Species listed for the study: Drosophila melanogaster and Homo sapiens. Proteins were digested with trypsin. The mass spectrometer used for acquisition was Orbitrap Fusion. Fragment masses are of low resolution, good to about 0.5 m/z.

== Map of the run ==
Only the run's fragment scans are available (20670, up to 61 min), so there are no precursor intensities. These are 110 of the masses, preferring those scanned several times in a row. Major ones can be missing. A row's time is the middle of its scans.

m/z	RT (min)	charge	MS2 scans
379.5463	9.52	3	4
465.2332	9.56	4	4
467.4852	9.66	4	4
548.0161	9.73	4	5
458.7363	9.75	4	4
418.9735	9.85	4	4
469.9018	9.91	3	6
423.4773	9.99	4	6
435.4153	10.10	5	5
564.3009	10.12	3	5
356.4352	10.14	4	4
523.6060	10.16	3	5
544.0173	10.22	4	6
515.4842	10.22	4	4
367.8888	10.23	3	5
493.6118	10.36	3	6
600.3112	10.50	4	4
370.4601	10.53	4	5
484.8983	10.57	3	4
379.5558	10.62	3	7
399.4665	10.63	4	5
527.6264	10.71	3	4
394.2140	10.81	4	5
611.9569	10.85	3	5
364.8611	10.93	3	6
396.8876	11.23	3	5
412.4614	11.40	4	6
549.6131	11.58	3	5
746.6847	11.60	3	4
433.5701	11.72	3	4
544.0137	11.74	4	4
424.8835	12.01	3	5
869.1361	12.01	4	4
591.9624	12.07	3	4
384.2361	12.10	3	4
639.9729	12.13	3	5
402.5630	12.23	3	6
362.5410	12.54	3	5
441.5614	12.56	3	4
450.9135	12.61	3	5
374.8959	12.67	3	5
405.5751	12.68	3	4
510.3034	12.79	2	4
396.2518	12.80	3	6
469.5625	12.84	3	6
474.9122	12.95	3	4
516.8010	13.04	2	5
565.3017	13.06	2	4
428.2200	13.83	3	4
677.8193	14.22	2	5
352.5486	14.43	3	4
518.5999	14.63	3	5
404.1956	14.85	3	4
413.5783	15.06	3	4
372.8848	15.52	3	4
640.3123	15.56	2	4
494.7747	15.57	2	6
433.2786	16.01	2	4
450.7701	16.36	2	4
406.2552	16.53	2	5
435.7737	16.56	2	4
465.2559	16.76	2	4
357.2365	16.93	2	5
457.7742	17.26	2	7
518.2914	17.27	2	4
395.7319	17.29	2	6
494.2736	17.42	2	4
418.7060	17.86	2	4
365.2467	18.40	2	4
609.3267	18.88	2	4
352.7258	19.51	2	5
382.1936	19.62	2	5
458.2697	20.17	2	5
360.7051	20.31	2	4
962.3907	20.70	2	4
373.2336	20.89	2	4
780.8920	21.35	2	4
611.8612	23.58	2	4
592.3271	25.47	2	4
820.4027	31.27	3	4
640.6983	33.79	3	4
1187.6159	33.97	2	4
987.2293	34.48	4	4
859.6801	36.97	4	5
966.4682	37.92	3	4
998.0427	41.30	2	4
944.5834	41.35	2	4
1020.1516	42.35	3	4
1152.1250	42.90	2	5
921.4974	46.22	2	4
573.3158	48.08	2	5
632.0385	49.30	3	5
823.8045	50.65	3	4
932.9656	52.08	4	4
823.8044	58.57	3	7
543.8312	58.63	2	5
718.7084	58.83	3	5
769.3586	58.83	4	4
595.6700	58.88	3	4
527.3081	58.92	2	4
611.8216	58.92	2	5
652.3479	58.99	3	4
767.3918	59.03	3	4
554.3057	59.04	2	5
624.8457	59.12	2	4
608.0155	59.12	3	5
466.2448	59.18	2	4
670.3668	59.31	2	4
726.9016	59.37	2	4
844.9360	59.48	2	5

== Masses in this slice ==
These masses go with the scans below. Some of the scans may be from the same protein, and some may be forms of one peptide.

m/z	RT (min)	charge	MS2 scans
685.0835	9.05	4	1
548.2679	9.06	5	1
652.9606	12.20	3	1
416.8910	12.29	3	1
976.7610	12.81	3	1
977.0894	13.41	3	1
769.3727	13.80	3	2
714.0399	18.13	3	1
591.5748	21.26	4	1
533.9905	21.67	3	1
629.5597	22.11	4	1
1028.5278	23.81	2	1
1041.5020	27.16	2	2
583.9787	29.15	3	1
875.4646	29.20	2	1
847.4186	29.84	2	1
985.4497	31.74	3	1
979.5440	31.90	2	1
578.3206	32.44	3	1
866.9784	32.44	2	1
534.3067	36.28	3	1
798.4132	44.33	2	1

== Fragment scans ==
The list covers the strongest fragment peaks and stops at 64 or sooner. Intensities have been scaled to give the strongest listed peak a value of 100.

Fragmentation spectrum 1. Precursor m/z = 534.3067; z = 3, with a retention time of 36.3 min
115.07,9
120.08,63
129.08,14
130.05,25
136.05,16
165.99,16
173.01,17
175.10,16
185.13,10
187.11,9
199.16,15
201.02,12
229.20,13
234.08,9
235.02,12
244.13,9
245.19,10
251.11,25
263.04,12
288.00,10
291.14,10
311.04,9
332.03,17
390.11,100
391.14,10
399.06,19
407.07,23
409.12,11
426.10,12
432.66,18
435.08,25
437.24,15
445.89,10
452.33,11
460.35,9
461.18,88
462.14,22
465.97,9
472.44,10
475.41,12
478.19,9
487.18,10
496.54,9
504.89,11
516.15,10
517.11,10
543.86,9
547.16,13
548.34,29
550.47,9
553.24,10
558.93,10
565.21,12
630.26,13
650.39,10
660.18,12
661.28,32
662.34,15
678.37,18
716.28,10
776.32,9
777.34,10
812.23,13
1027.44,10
Match: QPLILIFDSLAGASR
P(correct): 99%
Protein: LD13895p (velo, Q9VRY4)
Peak identities:
* 175.10 = y1
* 390.11 = y4
* 461.18 = y5
* 661.28 = y7
* 776.32 = y8
* 565.21 = b5
* 678.37 = b6
* 1027.44 = b9
* 650.39 = a6
* 120.08 = F immonium
* 391.14 = y4 isotope
* 662.34 = y7 isotope

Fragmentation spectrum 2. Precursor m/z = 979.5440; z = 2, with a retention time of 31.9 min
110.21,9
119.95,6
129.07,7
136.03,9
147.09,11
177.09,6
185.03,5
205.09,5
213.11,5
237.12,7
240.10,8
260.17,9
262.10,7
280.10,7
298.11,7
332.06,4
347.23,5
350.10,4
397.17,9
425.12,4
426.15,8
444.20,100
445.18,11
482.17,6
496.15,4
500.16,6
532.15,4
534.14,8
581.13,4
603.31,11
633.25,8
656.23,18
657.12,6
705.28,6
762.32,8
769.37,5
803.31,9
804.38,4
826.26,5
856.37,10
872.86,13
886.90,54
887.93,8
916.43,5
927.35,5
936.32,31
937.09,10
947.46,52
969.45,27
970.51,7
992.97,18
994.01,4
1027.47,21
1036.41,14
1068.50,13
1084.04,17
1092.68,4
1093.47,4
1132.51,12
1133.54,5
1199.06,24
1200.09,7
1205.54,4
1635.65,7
Match: GTVIEVNISELGLVTQTGK
P(correct): 90%
Protein: Ribosome biogenesis protein NSA2 homolog (Ip259, O76994)
Peak identities:
* 147.09 = y1
* 534.14 = y5
* 633.25 = y6
* 803.31 = y8
* 916.43 = y9
* 1132.51 = y11
* 500.16 = b5
* 826.26 = b8
* 129.07 = y1-H2O
* 1027.47 = y10-H2O
* 240.10 = b3-H2O
* 482.17 = b5-H2O
* 581.13 = b6-H2O
* 1635.65 = b16-H2O
* 804.38 = y8 isotope
* 1133.54 = y11 isotope

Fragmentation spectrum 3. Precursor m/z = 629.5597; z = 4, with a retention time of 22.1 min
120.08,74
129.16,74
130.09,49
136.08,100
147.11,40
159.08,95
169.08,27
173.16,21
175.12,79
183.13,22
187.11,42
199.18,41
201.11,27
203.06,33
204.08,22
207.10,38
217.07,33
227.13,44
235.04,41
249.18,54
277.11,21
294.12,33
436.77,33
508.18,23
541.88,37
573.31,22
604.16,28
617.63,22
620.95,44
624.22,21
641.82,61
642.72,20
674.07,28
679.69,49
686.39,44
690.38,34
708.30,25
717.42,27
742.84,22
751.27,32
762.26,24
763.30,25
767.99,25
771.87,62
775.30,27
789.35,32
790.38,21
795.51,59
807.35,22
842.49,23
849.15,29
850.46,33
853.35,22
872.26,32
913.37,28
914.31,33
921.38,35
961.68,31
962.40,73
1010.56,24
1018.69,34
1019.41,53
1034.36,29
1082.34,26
Match: MAYINPEKAEEEKEQGNLFFK
P(correct): 99%
Protein: Stress-induced-phosphoprotein 1 (Stip1, Q9VPN5)
Peak identities:
* 147.11 = y1
* 294.12 = y2
* 853.35 = y7
* 849.15 = y14++
* 913.37 = y15++
* 962.40 = y16++
* 641.82 = y16+++
* 1019.41 = y17++
* 717.42 = y18+++
* 771.87 = y19+++
* 795.51 = y20+++
* 203.06 = b2
* 690.38 = b6
* 129.16 = y1-H2O
* 277.11 = y2-NH3
* 175.12 = a2
* 120.08 = F immonium
* 136.08 = Y immonium

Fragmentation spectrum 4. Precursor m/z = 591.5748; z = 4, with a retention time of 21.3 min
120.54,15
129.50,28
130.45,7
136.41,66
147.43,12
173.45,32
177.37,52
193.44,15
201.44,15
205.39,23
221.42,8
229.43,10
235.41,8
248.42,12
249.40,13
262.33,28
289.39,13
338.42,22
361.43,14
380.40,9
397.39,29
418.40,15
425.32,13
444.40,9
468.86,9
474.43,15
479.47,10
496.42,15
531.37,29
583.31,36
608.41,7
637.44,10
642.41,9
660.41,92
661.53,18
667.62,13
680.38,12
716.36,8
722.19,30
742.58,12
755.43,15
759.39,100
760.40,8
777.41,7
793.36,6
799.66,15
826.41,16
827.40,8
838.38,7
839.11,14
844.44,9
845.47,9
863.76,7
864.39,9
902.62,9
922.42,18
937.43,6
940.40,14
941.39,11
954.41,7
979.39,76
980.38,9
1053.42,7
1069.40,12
Match: SLYPVKPRPPQGYNEYLLTK
P(correct): 99%
Protein: LD07457p (Ankrd11, Q8T0E7)
Peak identities:
* 361.43 = y3
* 474.43 = y4
* 637.44 = y5
* 838.38 = y14++
* 902.62 = y15++
* 667.62 = y17+++
* 759.39 = y19+++
* 742.58 = b13++
* 799.66 = b14++
* 864.39 = b15++
* 660.41 = a6 or b12++
* 136.41 = Y immonium

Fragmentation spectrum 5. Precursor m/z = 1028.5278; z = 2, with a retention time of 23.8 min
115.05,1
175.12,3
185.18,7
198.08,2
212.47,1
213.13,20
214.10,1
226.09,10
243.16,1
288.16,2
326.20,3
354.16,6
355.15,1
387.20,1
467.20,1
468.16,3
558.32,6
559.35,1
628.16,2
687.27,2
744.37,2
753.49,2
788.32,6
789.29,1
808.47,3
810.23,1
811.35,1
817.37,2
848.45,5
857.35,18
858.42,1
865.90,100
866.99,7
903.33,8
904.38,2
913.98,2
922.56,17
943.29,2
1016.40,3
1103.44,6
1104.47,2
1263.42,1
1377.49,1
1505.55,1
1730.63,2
Match: IVIPQQNC[Carbamidomethyl]SIDTEGNVLR
P(correct): 99%
Protein: LD07457p (Ankrd11, Q8T0E7)
Peak identities:
* 175.12 = y1
* 288.16 = y2
* 387.20 = y3
* 558.32 = y5
* 687.27 = y6
* 788.32 = y7
* 903.33 = y8
* 1016.40 = y9
* 1103.44 = y10
* 1730.63 = y15
* 865.90 = y15++
* 922.56 = y16++
* 213.13 = b2
* 326.20 = b3
* 744.37 = y13-H2O++
* 808.47 = y14-H2O++
* 185.18 = a2
* 857.35 = y15-H2O++ or y15-NH3++
* 559.35 = y5 isotope
* 789.29 = y7 isotope
* 904.38 = y8 isotope
* 1104.47 = y10 isotope

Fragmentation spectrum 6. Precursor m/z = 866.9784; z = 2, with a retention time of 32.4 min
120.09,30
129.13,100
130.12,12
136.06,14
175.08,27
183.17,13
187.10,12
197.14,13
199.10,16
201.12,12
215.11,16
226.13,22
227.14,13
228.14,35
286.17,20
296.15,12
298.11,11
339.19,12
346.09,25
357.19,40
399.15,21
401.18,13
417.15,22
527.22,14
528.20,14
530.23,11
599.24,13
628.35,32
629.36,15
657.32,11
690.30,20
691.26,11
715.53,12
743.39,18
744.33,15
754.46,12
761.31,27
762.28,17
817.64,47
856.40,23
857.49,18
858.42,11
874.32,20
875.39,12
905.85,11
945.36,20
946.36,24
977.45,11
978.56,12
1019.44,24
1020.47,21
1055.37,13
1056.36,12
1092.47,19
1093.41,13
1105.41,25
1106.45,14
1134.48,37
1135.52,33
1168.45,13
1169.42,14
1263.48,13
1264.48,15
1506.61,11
Match: VKELEDYLDNLLLR
P(correct): 99%
Protein: Rab11 interacting protein, isoform A (Rip11, Q9VWS3)
Peak identities:
* 175.08 = y1
* 401.18 = y3
* 628.35 = y5
* 743.39 = y6
* 856.40 = y7
* 1019.44 = y8
* 1134.48 = y9
* 1263.48 = y10
* 817.64 = y13++
* 228.14 = b2
* 357.19 = b3
* 599.24 = b5
* 1105.41 = b9
* 339.19 = b3-H2O
* 136.06 = Y immonium
* 629.36 = y5 isotope
* 1106.45 = b9 isotope
* 1135.52 = y9 isotope

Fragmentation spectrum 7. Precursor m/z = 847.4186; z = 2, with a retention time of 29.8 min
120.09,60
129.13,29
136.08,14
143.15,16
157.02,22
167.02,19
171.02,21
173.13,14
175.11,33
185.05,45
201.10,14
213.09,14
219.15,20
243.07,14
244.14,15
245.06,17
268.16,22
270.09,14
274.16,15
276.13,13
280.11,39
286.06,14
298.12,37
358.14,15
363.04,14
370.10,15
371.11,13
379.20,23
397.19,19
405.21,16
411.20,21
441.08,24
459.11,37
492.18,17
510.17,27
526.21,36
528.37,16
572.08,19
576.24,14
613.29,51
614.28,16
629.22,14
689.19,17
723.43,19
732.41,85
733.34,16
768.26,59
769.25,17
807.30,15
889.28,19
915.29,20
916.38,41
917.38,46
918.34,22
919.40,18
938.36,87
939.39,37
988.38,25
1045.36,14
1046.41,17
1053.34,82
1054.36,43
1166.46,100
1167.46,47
Match: ETPSILDGISFETER
P(correct): 99%
Protein: Cyclin-K (CycK, Q961D1)
Peak identities:
* 175.11 = y1
* 405.21 = y3
* 768.26 = y6
* 441.08 = y7++
* 938.36 = y8
* 1053.34 = y9
* 1166.46 = y10
* 732.41 = y13++
* 157.02 = y1-H2O
* 286.06 = y2-H2O
* 213.09 = b2-H2O
* 397.19 = b4-H2O
* 510.17 = b5-H2O
* 613.29 = a6
* 120.09 = F immonium
* 769.25 = y6 isotope
* 939.39 = y8 isotope
* 1054.36 = y9 isotope
* 1167.46 = y10 isotope

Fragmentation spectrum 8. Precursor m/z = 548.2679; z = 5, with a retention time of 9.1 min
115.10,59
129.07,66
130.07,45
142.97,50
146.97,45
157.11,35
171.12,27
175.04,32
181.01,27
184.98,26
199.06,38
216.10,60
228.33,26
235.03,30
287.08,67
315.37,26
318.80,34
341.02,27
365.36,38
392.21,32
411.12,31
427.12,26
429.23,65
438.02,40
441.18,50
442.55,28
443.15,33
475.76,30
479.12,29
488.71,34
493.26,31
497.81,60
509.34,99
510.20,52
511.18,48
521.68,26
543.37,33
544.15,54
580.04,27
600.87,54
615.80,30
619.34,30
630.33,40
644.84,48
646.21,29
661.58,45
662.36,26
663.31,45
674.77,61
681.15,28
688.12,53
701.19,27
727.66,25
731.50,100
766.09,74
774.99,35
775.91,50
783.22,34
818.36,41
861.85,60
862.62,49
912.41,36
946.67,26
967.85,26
Match: AASQALSSPTTSSSSSSNTTTHHPHKK
P(correct): 99%
Protein: Checkpoint suppressor 1-like, isoform A (CHES-1-like, Q9W3Q5)
Peak identities:
* 146.97 = y1
* 509.34 = y4
* 646.21 = y5
* 783.22 = y6
* 731.50 = y13++
* 774.99 = y14++
* 818.36 = y15++
* 861.85 = y16++
* 912.41 = y17++
* 142.97 = b2
* 429.23 = b5
* 315.37 = b7++
* 129.07 = y1-H2O
* 341.02 = b4-NH3
* 115.10 = a2

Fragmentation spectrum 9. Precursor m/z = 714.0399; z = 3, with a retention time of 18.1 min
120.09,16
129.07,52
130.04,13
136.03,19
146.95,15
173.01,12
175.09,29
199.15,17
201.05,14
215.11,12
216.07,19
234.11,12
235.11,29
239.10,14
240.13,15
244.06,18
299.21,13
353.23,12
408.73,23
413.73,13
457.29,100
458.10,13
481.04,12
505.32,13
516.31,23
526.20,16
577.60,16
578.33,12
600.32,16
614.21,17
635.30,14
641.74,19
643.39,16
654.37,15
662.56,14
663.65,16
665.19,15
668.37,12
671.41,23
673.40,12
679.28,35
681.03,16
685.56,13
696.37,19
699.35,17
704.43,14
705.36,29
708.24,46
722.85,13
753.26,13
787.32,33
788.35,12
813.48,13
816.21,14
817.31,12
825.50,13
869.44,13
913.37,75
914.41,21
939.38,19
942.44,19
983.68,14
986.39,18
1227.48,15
Match: KQEEKVEDGALPHYLLDR
P(correct): 99%
Protein: Ribosome biogenesis protein NSA2 homolog (Ip259, O76994)
Peak identities:
* 175.09 = y1
* 516.31 = y4
* 679.28 = y5
* 816.21 = y6
* 408.73 = y6++
* 913.37 = y7
* 457.29 = y7++
* 577.60 = y10++
* 635.30 = y11++
* 813.48 = y14++
* 942.44 = y16++
* 129.07 = b2++
* 643.39 = b5
* 986.39 = b8
* 1227.48 = b11
* 614.21 = b11++
* 983.68 = b17++
* 239.10 = b2-H2O
* 708.24 = precursor-H2O+++
* 136.03 = Y immonium
* 914.41 = y7 isotope

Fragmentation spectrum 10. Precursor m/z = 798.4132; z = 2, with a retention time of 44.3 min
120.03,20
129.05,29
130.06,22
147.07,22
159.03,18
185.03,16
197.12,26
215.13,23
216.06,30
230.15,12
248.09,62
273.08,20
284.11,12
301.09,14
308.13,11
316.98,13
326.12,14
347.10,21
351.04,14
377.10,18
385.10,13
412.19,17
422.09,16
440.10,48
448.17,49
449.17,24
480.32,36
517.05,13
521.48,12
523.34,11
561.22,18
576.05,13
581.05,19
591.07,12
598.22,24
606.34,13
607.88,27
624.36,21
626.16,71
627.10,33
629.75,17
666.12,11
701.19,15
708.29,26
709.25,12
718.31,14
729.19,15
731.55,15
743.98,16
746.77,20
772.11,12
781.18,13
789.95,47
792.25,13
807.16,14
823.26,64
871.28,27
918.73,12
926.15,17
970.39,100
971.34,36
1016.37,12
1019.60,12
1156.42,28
Match: [Gln->pyro-Glu]-QLTNWFDFLTVTK
P(correct): 90%
Protein: LD13895p (velo, Q9VRY4)
Peak identities:
* 147.07 = y1
* 248.09 = y2
* 347.10 = y3
* 448.17 = y4
* 561.22 = y5
* 708.29 = y6
* 823.26 = y7
* 970.39 = y8
* 1156.42 = y9
* 326.12 = b3
* 440.10 = b4
* 626.16 = b5
* 129.05 = y1-H2O
* 308.13 = b3-H2O
* 422.09 = b4-H2O
* 871.28 = b7-NH3
* 598.22 = a5
* 412.19 = y7++ or a4
* 120.03 = F immonium
* 159.03 = W immonium
* 627.10 = b5 isotope
* 709.25 = y6 isotope
* 971.34 = y8 isotope

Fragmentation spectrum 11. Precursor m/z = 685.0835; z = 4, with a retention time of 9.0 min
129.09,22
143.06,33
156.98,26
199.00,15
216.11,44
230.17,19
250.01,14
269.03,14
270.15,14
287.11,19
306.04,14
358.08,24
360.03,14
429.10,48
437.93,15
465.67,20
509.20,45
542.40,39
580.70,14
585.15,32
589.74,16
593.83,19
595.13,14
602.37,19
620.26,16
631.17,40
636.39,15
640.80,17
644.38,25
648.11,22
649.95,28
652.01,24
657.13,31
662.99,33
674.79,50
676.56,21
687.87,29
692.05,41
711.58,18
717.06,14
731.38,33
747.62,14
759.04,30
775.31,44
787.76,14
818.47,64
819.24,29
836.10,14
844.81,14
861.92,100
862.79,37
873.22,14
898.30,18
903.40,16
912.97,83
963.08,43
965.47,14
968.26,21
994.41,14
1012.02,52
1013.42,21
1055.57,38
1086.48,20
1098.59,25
Same neutral mass as scan 8, in a different charge state and at about the same time. Shared peaks include that scan's b2, b5, y4, y13++, y14++, y15++ and y16++.
Match: AASQALSSPTTSSSSSSNTTTHHPHKK
P(correct): 99%
Protein: Checkpoint suppressor 1-like, isoform A (CHES-1-like, Q9W3Q5)
Peak identities:
* 509.20 = y4
* 1086.48 = y9
* 644.38 = y11++
* 687.87 = y12++
* 731.38 = y13++
* 775.31 = y14++
* 818.47 = y15++
* 861.92 = y16++
* 963.08 = y18++
* 674.79 = y19+++
* 1098.59 = y21++
* 143.06 = b2
* 230.17 = b3
* 358.08 = b4
* 429.10 = b5
* 542.40 = b6
* 595.13 = b13++
* 129.09 = y1-H2O

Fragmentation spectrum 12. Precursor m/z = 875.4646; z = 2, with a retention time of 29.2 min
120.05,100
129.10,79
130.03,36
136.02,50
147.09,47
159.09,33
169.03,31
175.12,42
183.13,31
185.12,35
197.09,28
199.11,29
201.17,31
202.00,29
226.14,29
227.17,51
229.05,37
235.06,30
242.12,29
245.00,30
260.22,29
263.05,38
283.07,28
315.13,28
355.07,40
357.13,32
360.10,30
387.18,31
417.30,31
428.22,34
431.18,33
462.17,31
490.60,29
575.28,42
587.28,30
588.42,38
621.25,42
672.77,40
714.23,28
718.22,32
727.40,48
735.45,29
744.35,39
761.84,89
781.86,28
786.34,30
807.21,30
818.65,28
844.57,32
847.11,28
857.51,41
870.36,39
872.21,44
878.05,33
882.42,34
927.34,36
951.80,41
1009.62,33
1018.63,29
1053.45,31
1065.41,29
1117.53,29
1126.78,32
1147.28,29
Match: FDLQVEHPYTFLLK
P(correct): 90%
Protein: Cyclin-K (CycK, Q961D1)
Peak identities:
* 147.09 = y1
* 260.22 = y2
* 621.25 = y5
* 1018.63 = y8
* 744.35 = y12++
* 263.05 = b2
* 129.10 = y1-H2O
* 242.12 = y2-H2O
* 735.45 = y12-H2O++
* 245.00 = b2-H2O
* 714.23 = b6-H2O
* 235.06 = a2
* 136.02 = Y immonium

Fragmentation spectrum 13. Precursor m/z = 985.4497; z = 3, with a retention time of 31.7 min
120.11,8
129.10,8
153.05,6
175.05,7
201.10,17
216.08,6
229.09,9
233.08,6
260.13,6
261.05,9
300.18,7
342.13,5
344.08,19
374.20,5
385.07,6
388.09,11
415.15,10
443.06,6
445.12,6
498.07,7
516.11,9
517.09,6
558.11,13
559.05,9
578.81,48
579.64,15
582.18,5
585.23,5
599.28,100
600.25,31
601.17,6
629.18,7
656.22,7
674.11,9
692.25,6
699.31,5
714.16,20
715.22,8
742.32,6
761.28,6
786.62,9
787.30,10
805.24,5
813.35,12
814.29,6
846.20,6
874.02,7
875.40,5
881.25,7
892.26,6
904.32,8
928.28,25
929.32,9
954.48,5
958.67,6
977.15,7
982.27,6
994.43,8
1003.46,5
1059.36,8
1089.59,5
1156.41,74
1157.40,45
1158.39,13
Match: METTASALSFMQSQGDIPMDVDPQQAR
P(correct): 99%
Protein: Stress-induced-phosphoprotein 1 (Stip1, Q9VPN5)
Peak identities:
* 175.05 = y1
* 374.20 = y3
* 599.28 = y5
* 300.18 = y5++
* 714.16 = y6
* 813.35 = y7
* 928.28 = y8
* 1059.36 = y9
* 1156.41 = y10
* 578.81 = y10++
* 261.05 = b2
* 692.25 = b7
* 805.24 = b8
* 892.26 = b9
* 229.09 = y2-NH3
* 582.18 = y5-NH3
* 344.08 = b3-H2O
* 445.12 = b4-H2O
* 516.11 = b5-H2O
* 674.11 = b7-H2O
* 787.30 = b8-H2O
* 233.08 = a2
* 120.11 = F immonium
* 600.25 = y5 isotope
* 715.22 = y6 isotope
* 814.29 = y7 isotope
* 929.32 = y8 isotope
* 1157.40 = y10 isotope

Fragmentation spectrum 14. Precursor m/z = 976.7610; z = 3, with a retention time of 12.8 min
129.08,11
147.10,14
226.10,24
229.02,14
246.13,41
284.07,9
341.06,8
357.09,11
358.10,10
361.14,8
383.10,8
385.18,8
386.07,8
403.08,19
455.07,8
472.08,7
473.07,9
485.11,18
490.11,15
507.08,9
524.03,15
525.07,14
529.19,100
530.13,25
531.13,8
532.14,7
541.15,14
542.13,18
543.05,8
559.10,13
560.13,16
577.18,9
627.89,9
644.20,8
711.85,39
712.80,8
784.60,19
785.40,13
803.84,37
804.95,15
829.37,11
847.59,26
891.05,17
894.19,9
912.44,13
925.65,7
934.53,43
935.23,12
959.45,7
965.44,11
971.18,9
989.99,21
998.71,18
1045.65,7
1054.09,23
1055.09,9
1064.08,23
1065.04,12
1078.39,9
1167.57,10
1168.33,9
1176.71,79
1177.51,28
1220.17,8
Match: SSNNSSPQMQSSSPSPASSNHANDPADVK
P(correct): 99%
Protein: LD07457p (Ankrd11, Q8T0E7)
Peak identities:
* 147.10 = y1
* 246.13 = y2
* 361.14 = y3
* 529.19 = y5
* 644.20 = y6
* 829.37 = y8
* 627.89 = y12++
* 711.85 = y14++
* 803.84 = y16++
* 847.59 = y17++
* 891.05 = y18++
* 934.53 = y19++
* 998.71 = y20++
* 1064.08 = y21++
* 1176.71 = y23++
* 1220.17 = y24++
* 403.08 = b4
* 490.11 = b5
* 577.18 = b6
* 129.08 = y1-H2O
* 385.18 = b4-H2O
* 472.08 = b5-H2O
* 473.07 = b5-NH3
* 559.10 = b6-H2O
* 560.13 = b6-NH3
* 1167.57 = y11 or y23-H2O++
* 530.13 = y5 isotope

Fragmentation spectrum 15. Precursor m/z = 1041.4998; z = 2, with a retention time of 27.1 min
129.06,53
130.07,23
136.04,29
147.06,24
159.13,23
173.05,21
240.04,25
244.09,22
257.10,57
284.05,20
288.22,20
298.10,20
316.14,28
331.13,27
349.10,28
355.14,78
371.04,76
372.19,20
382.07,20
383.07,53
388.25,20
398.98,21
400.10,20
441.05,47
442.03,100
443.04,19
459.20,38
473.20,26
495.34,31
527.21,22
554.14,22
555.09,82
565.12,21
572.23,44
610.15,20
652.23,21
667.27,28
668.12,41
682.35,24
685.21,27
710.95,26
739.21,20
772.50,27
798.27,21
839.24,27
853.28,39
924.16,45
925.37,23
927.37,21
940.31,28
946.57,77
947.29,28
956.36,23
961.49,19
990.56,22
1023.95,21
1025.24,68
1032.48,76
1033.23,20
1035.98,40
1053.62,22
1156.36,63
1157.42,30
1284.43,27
Match: QQMALLIQMTANSSTDSSR
P(correct): 99%
Protein: LD07457p (Ankrd11, Q8T0E7)
Peak identities:
* 349.10 = y3
* 565.12 = y5
* 652.23 = y6
* 739.21 = y7
* 853.28 = y8
* 924.16 = y9
* 1025.24 = y10
* 1156.36 = y11
* 1284.43 = y12
* 257.10 = b2
* 388.25 = b3
* 459.20 = b4
* 572.23 = b5
* 685.21 = b6
* 798.27 = b7
* 244.09 = y2-H2O
* 331.13 = y3-H2O
* 240.04 = b2-NH3
* 371.04 = b3-NH3
* 441.05 = b4-H2O
* 442.03 = b4-NH3
* 554.14 = b5-H2O
* 555.09 = b5-NH3
* 667.27 = b6-H2O
* 1032.48 = precursor-H2O++
* 1033.23 = precursor-NH3++
* 372.19 = b3-NH3 isotope
* 443.04 = b4-NH3 isotope
* 1157.42 = y11 isotope

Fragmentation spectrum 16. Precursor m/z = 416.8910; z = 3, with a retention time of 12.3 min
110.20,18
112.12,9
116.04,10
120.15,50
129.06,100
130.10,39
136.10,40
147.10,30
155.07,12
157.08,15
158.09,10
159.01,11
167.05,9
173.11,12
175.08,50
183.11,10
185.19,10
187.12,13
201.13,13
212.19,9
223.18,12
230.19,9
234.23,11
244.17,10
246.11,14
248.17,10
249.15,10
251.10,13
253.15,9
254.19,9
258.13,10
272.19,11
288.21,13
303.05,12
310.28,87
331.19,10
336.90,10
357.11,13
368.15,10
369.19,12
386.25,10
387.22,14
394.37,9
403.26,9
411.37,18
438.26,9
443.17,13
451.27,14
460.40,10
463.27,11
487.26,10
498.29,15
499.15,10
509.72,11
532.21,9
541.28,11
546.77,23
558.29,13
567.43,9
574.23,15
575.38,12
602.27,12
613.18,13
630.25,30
Match: not identified

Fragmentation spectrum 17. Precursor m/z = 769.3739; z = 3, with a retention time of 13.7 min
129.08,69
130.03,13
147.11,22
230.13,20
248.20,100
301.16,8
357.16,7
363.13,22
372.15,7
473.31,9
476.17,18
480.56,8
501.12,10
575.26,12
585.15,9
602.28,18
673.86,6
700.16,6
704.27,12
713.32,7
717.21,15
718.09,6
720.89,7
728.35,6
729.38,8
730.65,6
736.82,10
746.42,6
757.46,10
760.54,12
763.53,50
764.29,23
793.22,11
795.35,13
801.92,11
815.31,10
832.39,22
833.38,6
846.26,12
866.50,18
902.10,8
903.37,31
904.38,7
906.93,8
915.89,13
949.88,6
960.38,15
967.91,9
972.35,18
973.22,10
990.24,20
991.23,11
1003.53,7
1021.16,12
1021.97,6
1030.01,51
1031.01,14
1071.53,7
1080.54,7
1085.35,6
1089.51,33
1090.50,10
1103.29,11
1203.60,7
Match: KGDAETDEGSLNEKQEVLDTK
P(correct): 99%
Protein: LD07457p (Ankrd11, Q8T0E7)
Peak identities:
* 147.11 = y1
* 248.20 = y2
* 363.13 = y3
* 476.17 = y4
* 575.26 = y5
* 704.27 = y6
* 832.39 = y7
* 960.38 = y8
* 1089.51 = y9
* 1203.60 = y10
* 795.35 = y14++
* 967.91 = y17++
* 1003.53 = y18++
* 301.16 = b3
* 372.15 = b4
* 501.12 = b5
* 717.21 = b7
* 846.26 = b8
* 990.24 = b10
* 1103.29 = b11
* 673.86 = b13++
* 801.92 = b15++
* 866.50 = b16++
* 915.89 = b17++
* 1030.01 = b19++
* 129.08 = y1-H2O
* 230.13 = y2-H2O
* 815.31 = y7-NH3
* 585.15 = b6-NH3
* 700.16 = b7-NH3
* 1085.35 = b11-H2O
* 906.93 = b17-H2O++
* 1021.16 = b19-H2O++
* 602.28 = b6 or y10++
* 903.37 = b9 or y16++
* 972.35 = b18++ or b10-H2O
* 763.53 = precursor-H2O+++
* 718.09 = b7 isotope
* 833.38 = y7 isotope
* 991.23 = b10 isotope
* 1090.50 = y9 isotope

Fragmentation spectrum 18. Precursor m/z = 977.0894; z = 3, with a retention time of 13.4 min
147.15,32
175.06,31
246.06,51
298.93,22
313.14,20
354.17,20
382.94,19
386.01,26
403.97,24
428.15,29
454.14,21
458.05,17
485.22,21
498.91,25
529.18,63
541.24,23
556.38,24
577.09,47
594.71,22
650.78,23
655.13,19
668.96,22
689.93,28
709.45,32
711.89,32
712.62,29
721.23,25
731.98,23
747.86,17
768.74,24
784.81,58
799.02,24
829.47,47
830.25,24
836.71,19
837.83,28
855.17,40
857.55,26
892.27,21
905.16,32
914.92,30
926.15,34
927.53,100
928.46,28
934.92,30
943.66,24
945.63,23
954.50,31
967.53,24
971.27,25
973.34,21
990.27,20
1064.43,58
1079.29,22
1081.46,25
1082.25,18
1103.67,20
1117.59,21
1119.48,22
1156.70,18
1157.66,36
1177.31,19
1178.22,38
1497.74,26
Compared with scan 14, the neutral mass is about 0.99 Da heavier. The peaks in common include that scan's b6, y1, y2, y5, y19++ and y21++.
Match: SSNNSSPQMQSSSPSPASSNHAN[Deamidated]DPADVK
P(correct): 65%
Competing matches: SSNNSSPQMQSSSPSPASSN[Deamidated]HANDPADVK, probability 15%
Localization is not certain.
Protein: LD07457p (Ankrd11, Q8T0E7), if the peptide is right
Peak identities for the first candidate:
* 147.15 = y1
* 246.06 = y2
* 529.18 = y5
* 830.25 = y8
* 1081.46 = y10
* 541.24 = y10++
* 712.62 = y14++
* 594.71 = y18+++
* 934.92 = y19++
* 1064.43 = y21++
* 1177.31 = y23++
* 175.06 = b2
* 577.09 = b6
* 837.83 = b17++
* 1119.48 = y22-H2O++
* 386.01 = b4-NH3
* 971.27 = precursor-H2O+++

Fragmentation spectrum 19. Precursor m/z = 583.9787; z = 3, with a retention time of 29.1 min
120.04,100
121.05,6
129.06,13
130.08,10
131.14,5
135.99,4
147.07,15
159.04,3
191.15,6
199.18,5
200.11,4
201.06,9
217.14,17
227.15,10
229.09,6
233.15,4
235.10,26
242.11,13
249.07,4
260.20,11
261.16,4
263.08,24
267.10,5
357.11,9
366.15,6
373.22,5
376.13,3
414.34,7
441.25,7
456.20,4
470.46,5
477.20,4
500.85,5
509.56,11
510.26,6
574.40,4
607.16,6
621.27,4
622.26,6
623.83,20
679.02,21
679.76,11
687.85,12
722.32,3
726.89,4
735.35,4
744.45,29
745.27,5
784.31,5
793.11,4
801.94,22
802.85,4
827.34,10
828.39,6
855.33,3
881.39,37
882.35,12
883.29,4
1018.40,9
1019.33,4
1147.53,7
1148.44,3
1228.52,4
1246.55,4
The same neutral mass as scan 12, in a different charge state and at about the same time. The peaks in common include scan 12's b2, y1, y2, y5, y8 and y12++.
Match: FDLQVEHPYTFLLK
P(correct): 99%
Protein: Cyclin-K (CycK, Q961D1)
Peak identities:
* 147.07 = y1
* 260.20 = y2
* 373.22 = y3
* 621.27 = y5
* 784.31 = y6
* 881.39 = y7
* 441.25 = y7++
* 1018.40 = y8
* 509.56 = y8++
* 1147.53 = y9
* 574.40 = y9++
* 1246.55 = y10
* 623.83 = y10++
* 687.85 = y11++
* 744.45 = y12++
* 801.94 = y13++
* 263.08 = b2
* 376.13 = b3
* 129.06 = y1-H2O
* 242.11 = y2-H2O
* 679.02 = y11-H2O++
* 735.35 = y12-H2O++
* 235.10 = a2
* 120.04 = F immonium
* 135.99 = Y immonium
* 882.35 = y7 isotope
* 1019.33 = y8 isotope
* 1148.44 = y9 isotope

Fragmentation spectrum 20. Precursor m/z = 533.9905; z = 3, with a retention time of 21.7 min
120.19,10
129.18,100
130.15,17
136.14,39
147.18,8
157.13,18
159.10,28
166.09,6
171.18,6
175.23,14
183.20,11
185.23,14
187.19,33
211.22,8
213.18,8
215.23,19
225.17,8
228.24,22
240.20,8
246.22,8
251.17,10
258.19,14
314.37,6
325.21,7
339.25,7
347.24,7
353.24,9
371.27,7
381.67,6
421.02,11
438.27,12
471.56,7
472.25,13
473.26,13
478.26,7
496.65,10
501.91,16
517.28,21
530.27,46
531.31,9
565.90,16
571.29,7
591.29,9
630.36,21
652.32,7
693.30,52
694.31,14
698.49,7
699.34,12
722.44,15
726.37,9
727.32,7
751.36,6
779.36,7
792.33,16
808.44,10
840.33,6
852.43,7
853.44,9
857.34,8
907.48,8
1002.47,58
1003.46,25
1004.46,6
Match: GVTIVKPIVYGNIAR
P(correct): 99%
Protein: YEATS domain-containing protein 4 (Gas41, Q9VM63)
Peak identities:
* 175.23 = y1
* 246.22 = y2
* 473.26 = y4
* 530.27 = y5
* 693.30 = y6
* 347.24 = y6++
* 792.33 = y7
* 1002.47 = y9
* 501.91 = y9++
* 565.90 = y10++
* 722.44 = y13++
* 157.13 = b2
* 258.19 = b3
* 371.27 = b4
* 808.44 = b8
* 907.48 = b9
* 240.20 = b3-H2O
* 353.24 = b4-H2O
* 339.25 = b7-H2O++
* 129.18 = a2
* 136.14 = Y immonium
* 531.31 = y5 isotope
* 694.31 = y6 isotope
* 1003.46 = y9 isotope

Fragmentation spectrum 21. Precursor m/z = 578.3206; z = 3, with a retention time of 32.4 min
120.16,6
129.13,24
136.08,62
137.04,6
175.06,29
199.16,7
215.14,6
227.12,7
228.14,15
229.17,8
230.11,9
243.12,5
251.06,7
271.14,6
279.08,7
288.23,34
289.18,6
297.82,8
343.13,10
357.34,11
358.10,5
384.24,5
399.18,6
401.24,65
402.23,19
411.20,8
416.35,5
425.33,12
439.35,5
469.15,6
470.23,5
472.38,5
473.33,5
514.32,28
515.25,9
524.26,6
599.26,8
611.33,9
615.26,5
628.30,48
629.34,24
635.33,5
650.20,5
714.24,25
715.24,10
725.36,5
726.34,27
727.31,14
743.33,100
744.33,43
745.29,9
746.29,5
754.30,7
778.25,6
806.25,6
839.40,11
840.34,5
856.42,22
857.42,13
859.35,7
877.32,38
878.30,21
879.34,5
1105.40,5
The same neutral mass as scan 6, at another charge and at about the same time. The peaks in common include that scan's b3, b5, b9, y1, y3, y5, y6 and y7.
Match: VKELEDYLDNLLLR
P(correct): 99%
Protein: Rab11 interacting protein, isoform A (Rip11, Q9VWS3)
Peak identities:
* 175.06 = y1
* 288.23 = y2
* 401.24 = y3
* 514.32 = y4
* 628.30 = y5
* 743.33 = y6
* 856.42 = y7
* 228.14 = b2
* 357.34 = b3
* 599.26 = b5
* 714.24 = b6
* 877.32 = b7
* 439.35 = b7++
* 1105.40 = b9
* 271.14 = y2-NH3
* 384.24 = y3-NH3
* 611.33 = y5-NH3
* 725.36 = y6-H2O
* 726.34 = y6-NH3
* 839.40 = y7-NH3
* 859.35 = b7-H2O
* 136.08 = Y immonium
* 402.23 = y3 isotope
* 515.25 = y4 isotope
* 629.34 = y5 isotope
* 715.24 = b6 isotope
* 727.31 = y6-NH3 isotope
* 744.33 = y6 isotope
* 840.34 = y7-NH3 isotope
* 857.42 = y7 isotope
* 878.30 = b7 isotope

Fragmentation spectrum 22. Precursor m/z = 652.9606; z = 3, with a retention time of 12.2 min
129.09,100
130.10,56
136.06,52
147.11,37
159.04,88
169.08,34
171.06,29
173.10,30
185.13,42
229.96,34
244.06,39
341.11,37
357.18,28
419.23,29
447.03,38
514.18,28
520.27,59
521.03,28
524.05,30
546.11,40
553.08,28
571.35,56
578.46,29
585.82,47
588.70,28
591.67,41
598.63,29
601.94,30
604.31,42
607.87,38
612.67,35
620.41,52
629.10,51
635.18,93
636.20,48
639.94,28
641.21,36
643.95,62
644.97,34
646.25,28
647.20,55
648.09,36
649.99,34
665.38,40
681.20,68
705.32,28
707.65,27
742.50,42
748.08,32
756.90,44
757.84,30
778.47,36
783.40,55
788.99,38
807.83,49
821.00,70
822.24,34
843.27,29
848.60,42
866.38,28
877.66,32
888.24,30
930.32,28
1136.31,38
Match: TQVHQSPDENWDTSQGK
P(correct): 99%
Protein: LD02225p (Utx, Q9VL07)
Peak identities:
* 147.11 = y1
* 419.23 = y4
* 520.27 = y5
* 635.18 = y6
* 229.96 = b2
* 681.20 = b6
* 341.11 = b6++
* 778.47 = b7
* 447.03 = b8++
* 1136.31 = b10
* 877.66 = b15++
* 129.09 = y1-H2O
* 524.05 = y9-H2O++ or y9-NH3++
* 647.20 = precursor-H2O+++
* 159.04 = W immonium
* 636.20 = y6 isotope

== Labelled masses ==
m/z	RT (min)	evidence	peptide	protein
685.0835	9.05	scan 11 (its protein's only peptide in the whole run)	AASQALSSPTTSSSSSSNTTTHHPHKK	CHES-1-like (rests on one peptide)
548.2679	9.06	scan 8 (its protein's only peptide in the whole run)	AASQALSSPTTSSSSSSNTTTHHPHKK	CHES-1-like (rests on one peptide)
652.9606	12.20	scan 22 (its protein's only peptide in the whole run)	TQVHQSPDENWDTSQGK	Utx (rests on one peptide)
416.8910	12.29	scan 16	unassigned	-
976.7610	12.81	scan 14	SSNNSSPQMQSSSPSPASSNHANDPADVK	Ankrd11
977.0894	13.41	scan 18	SSNNSSPQMQSSSPSPASSNHAN[Deamidated]DPADVK (uncertain)	Ankrd11, if the peptide is right
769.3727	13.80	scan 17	KGDAETDEGSLNEKQEVLDTK	Ankrd11
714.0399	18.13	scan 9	KQEEKVEDGALPHYLLDR	Ip259
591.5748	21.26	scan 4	SLYPVKPRPPQGYNEYLLTK	Ankrd11
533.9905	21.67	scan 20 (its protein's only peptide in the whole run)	GVTIVKPIVYGNIAR	Gas41 (rests on one peptide)
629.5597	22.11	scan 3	MAYINPEKAEEEKEQGNLFFK	Stip1
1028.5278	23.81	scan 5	IVIPQQNC[Carbamidomethyl]SIDTEGNVLR	Ankrd11
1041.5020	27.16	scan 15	QQMALLIQMTANSSTDSSR	Ankrd11
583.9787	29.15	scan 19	FDLQVEHPYTFLLK	CycK
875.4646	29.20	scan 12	FDLQVEHPYTFLLK	CycK
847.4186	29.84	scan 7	ETPSILDGISFETER	CycK
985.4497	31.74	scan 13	METTASALSFMQSQGDIPMDVDPQQAR	Stip1
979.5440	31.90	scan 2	GTVIEVNISELGLVTQTGK	Ip259
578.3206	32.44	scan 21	VKELEDYLDNLLLR	Rip11
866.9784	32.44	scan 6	VKELEDYLDNLLLR	Rip11
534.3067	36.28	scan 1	QPLILIFDSLAGASR	velo
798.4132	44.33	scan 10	[Gln->pyro-Glu]-QLTNWFDFLTVTK	velo

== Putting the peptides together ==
- Scans 1 and 10: 2 peptides of LD13895p (velo, Q9VRY4). These scans cover residues 1562-1576 and 1649-1661 of its 1833 residues.
- Scans 2 and 9: 2 peptides of Ribosome biogenesis protein NSA2 homolog (Ip259, O76994). These scans cover residues 75-92 and 216-234 of its 259 residues.
- Scans 3 and 13: 2 peptides of Stress-induced-phosphoprotein 1 (Stip1, Q9VPN5). These scans cover residues 113-139 and 302-322 of its 490 residues.
- Scans 4, 5, 14, 15 and 17: 5 peptides of LD07457p (Ankrd11, Q8T0E7). These scans cover residues 30-48, 58-78, 210-227, 307-335 and 439-458 of its 640 residues. Scan 18 may belong here too.
- Scans 7, 12 and 19: 2 peptides of Cyclin-K (CycK, Q961D1). These scans cover residues 13-27 and 133-146 of its 400 residues.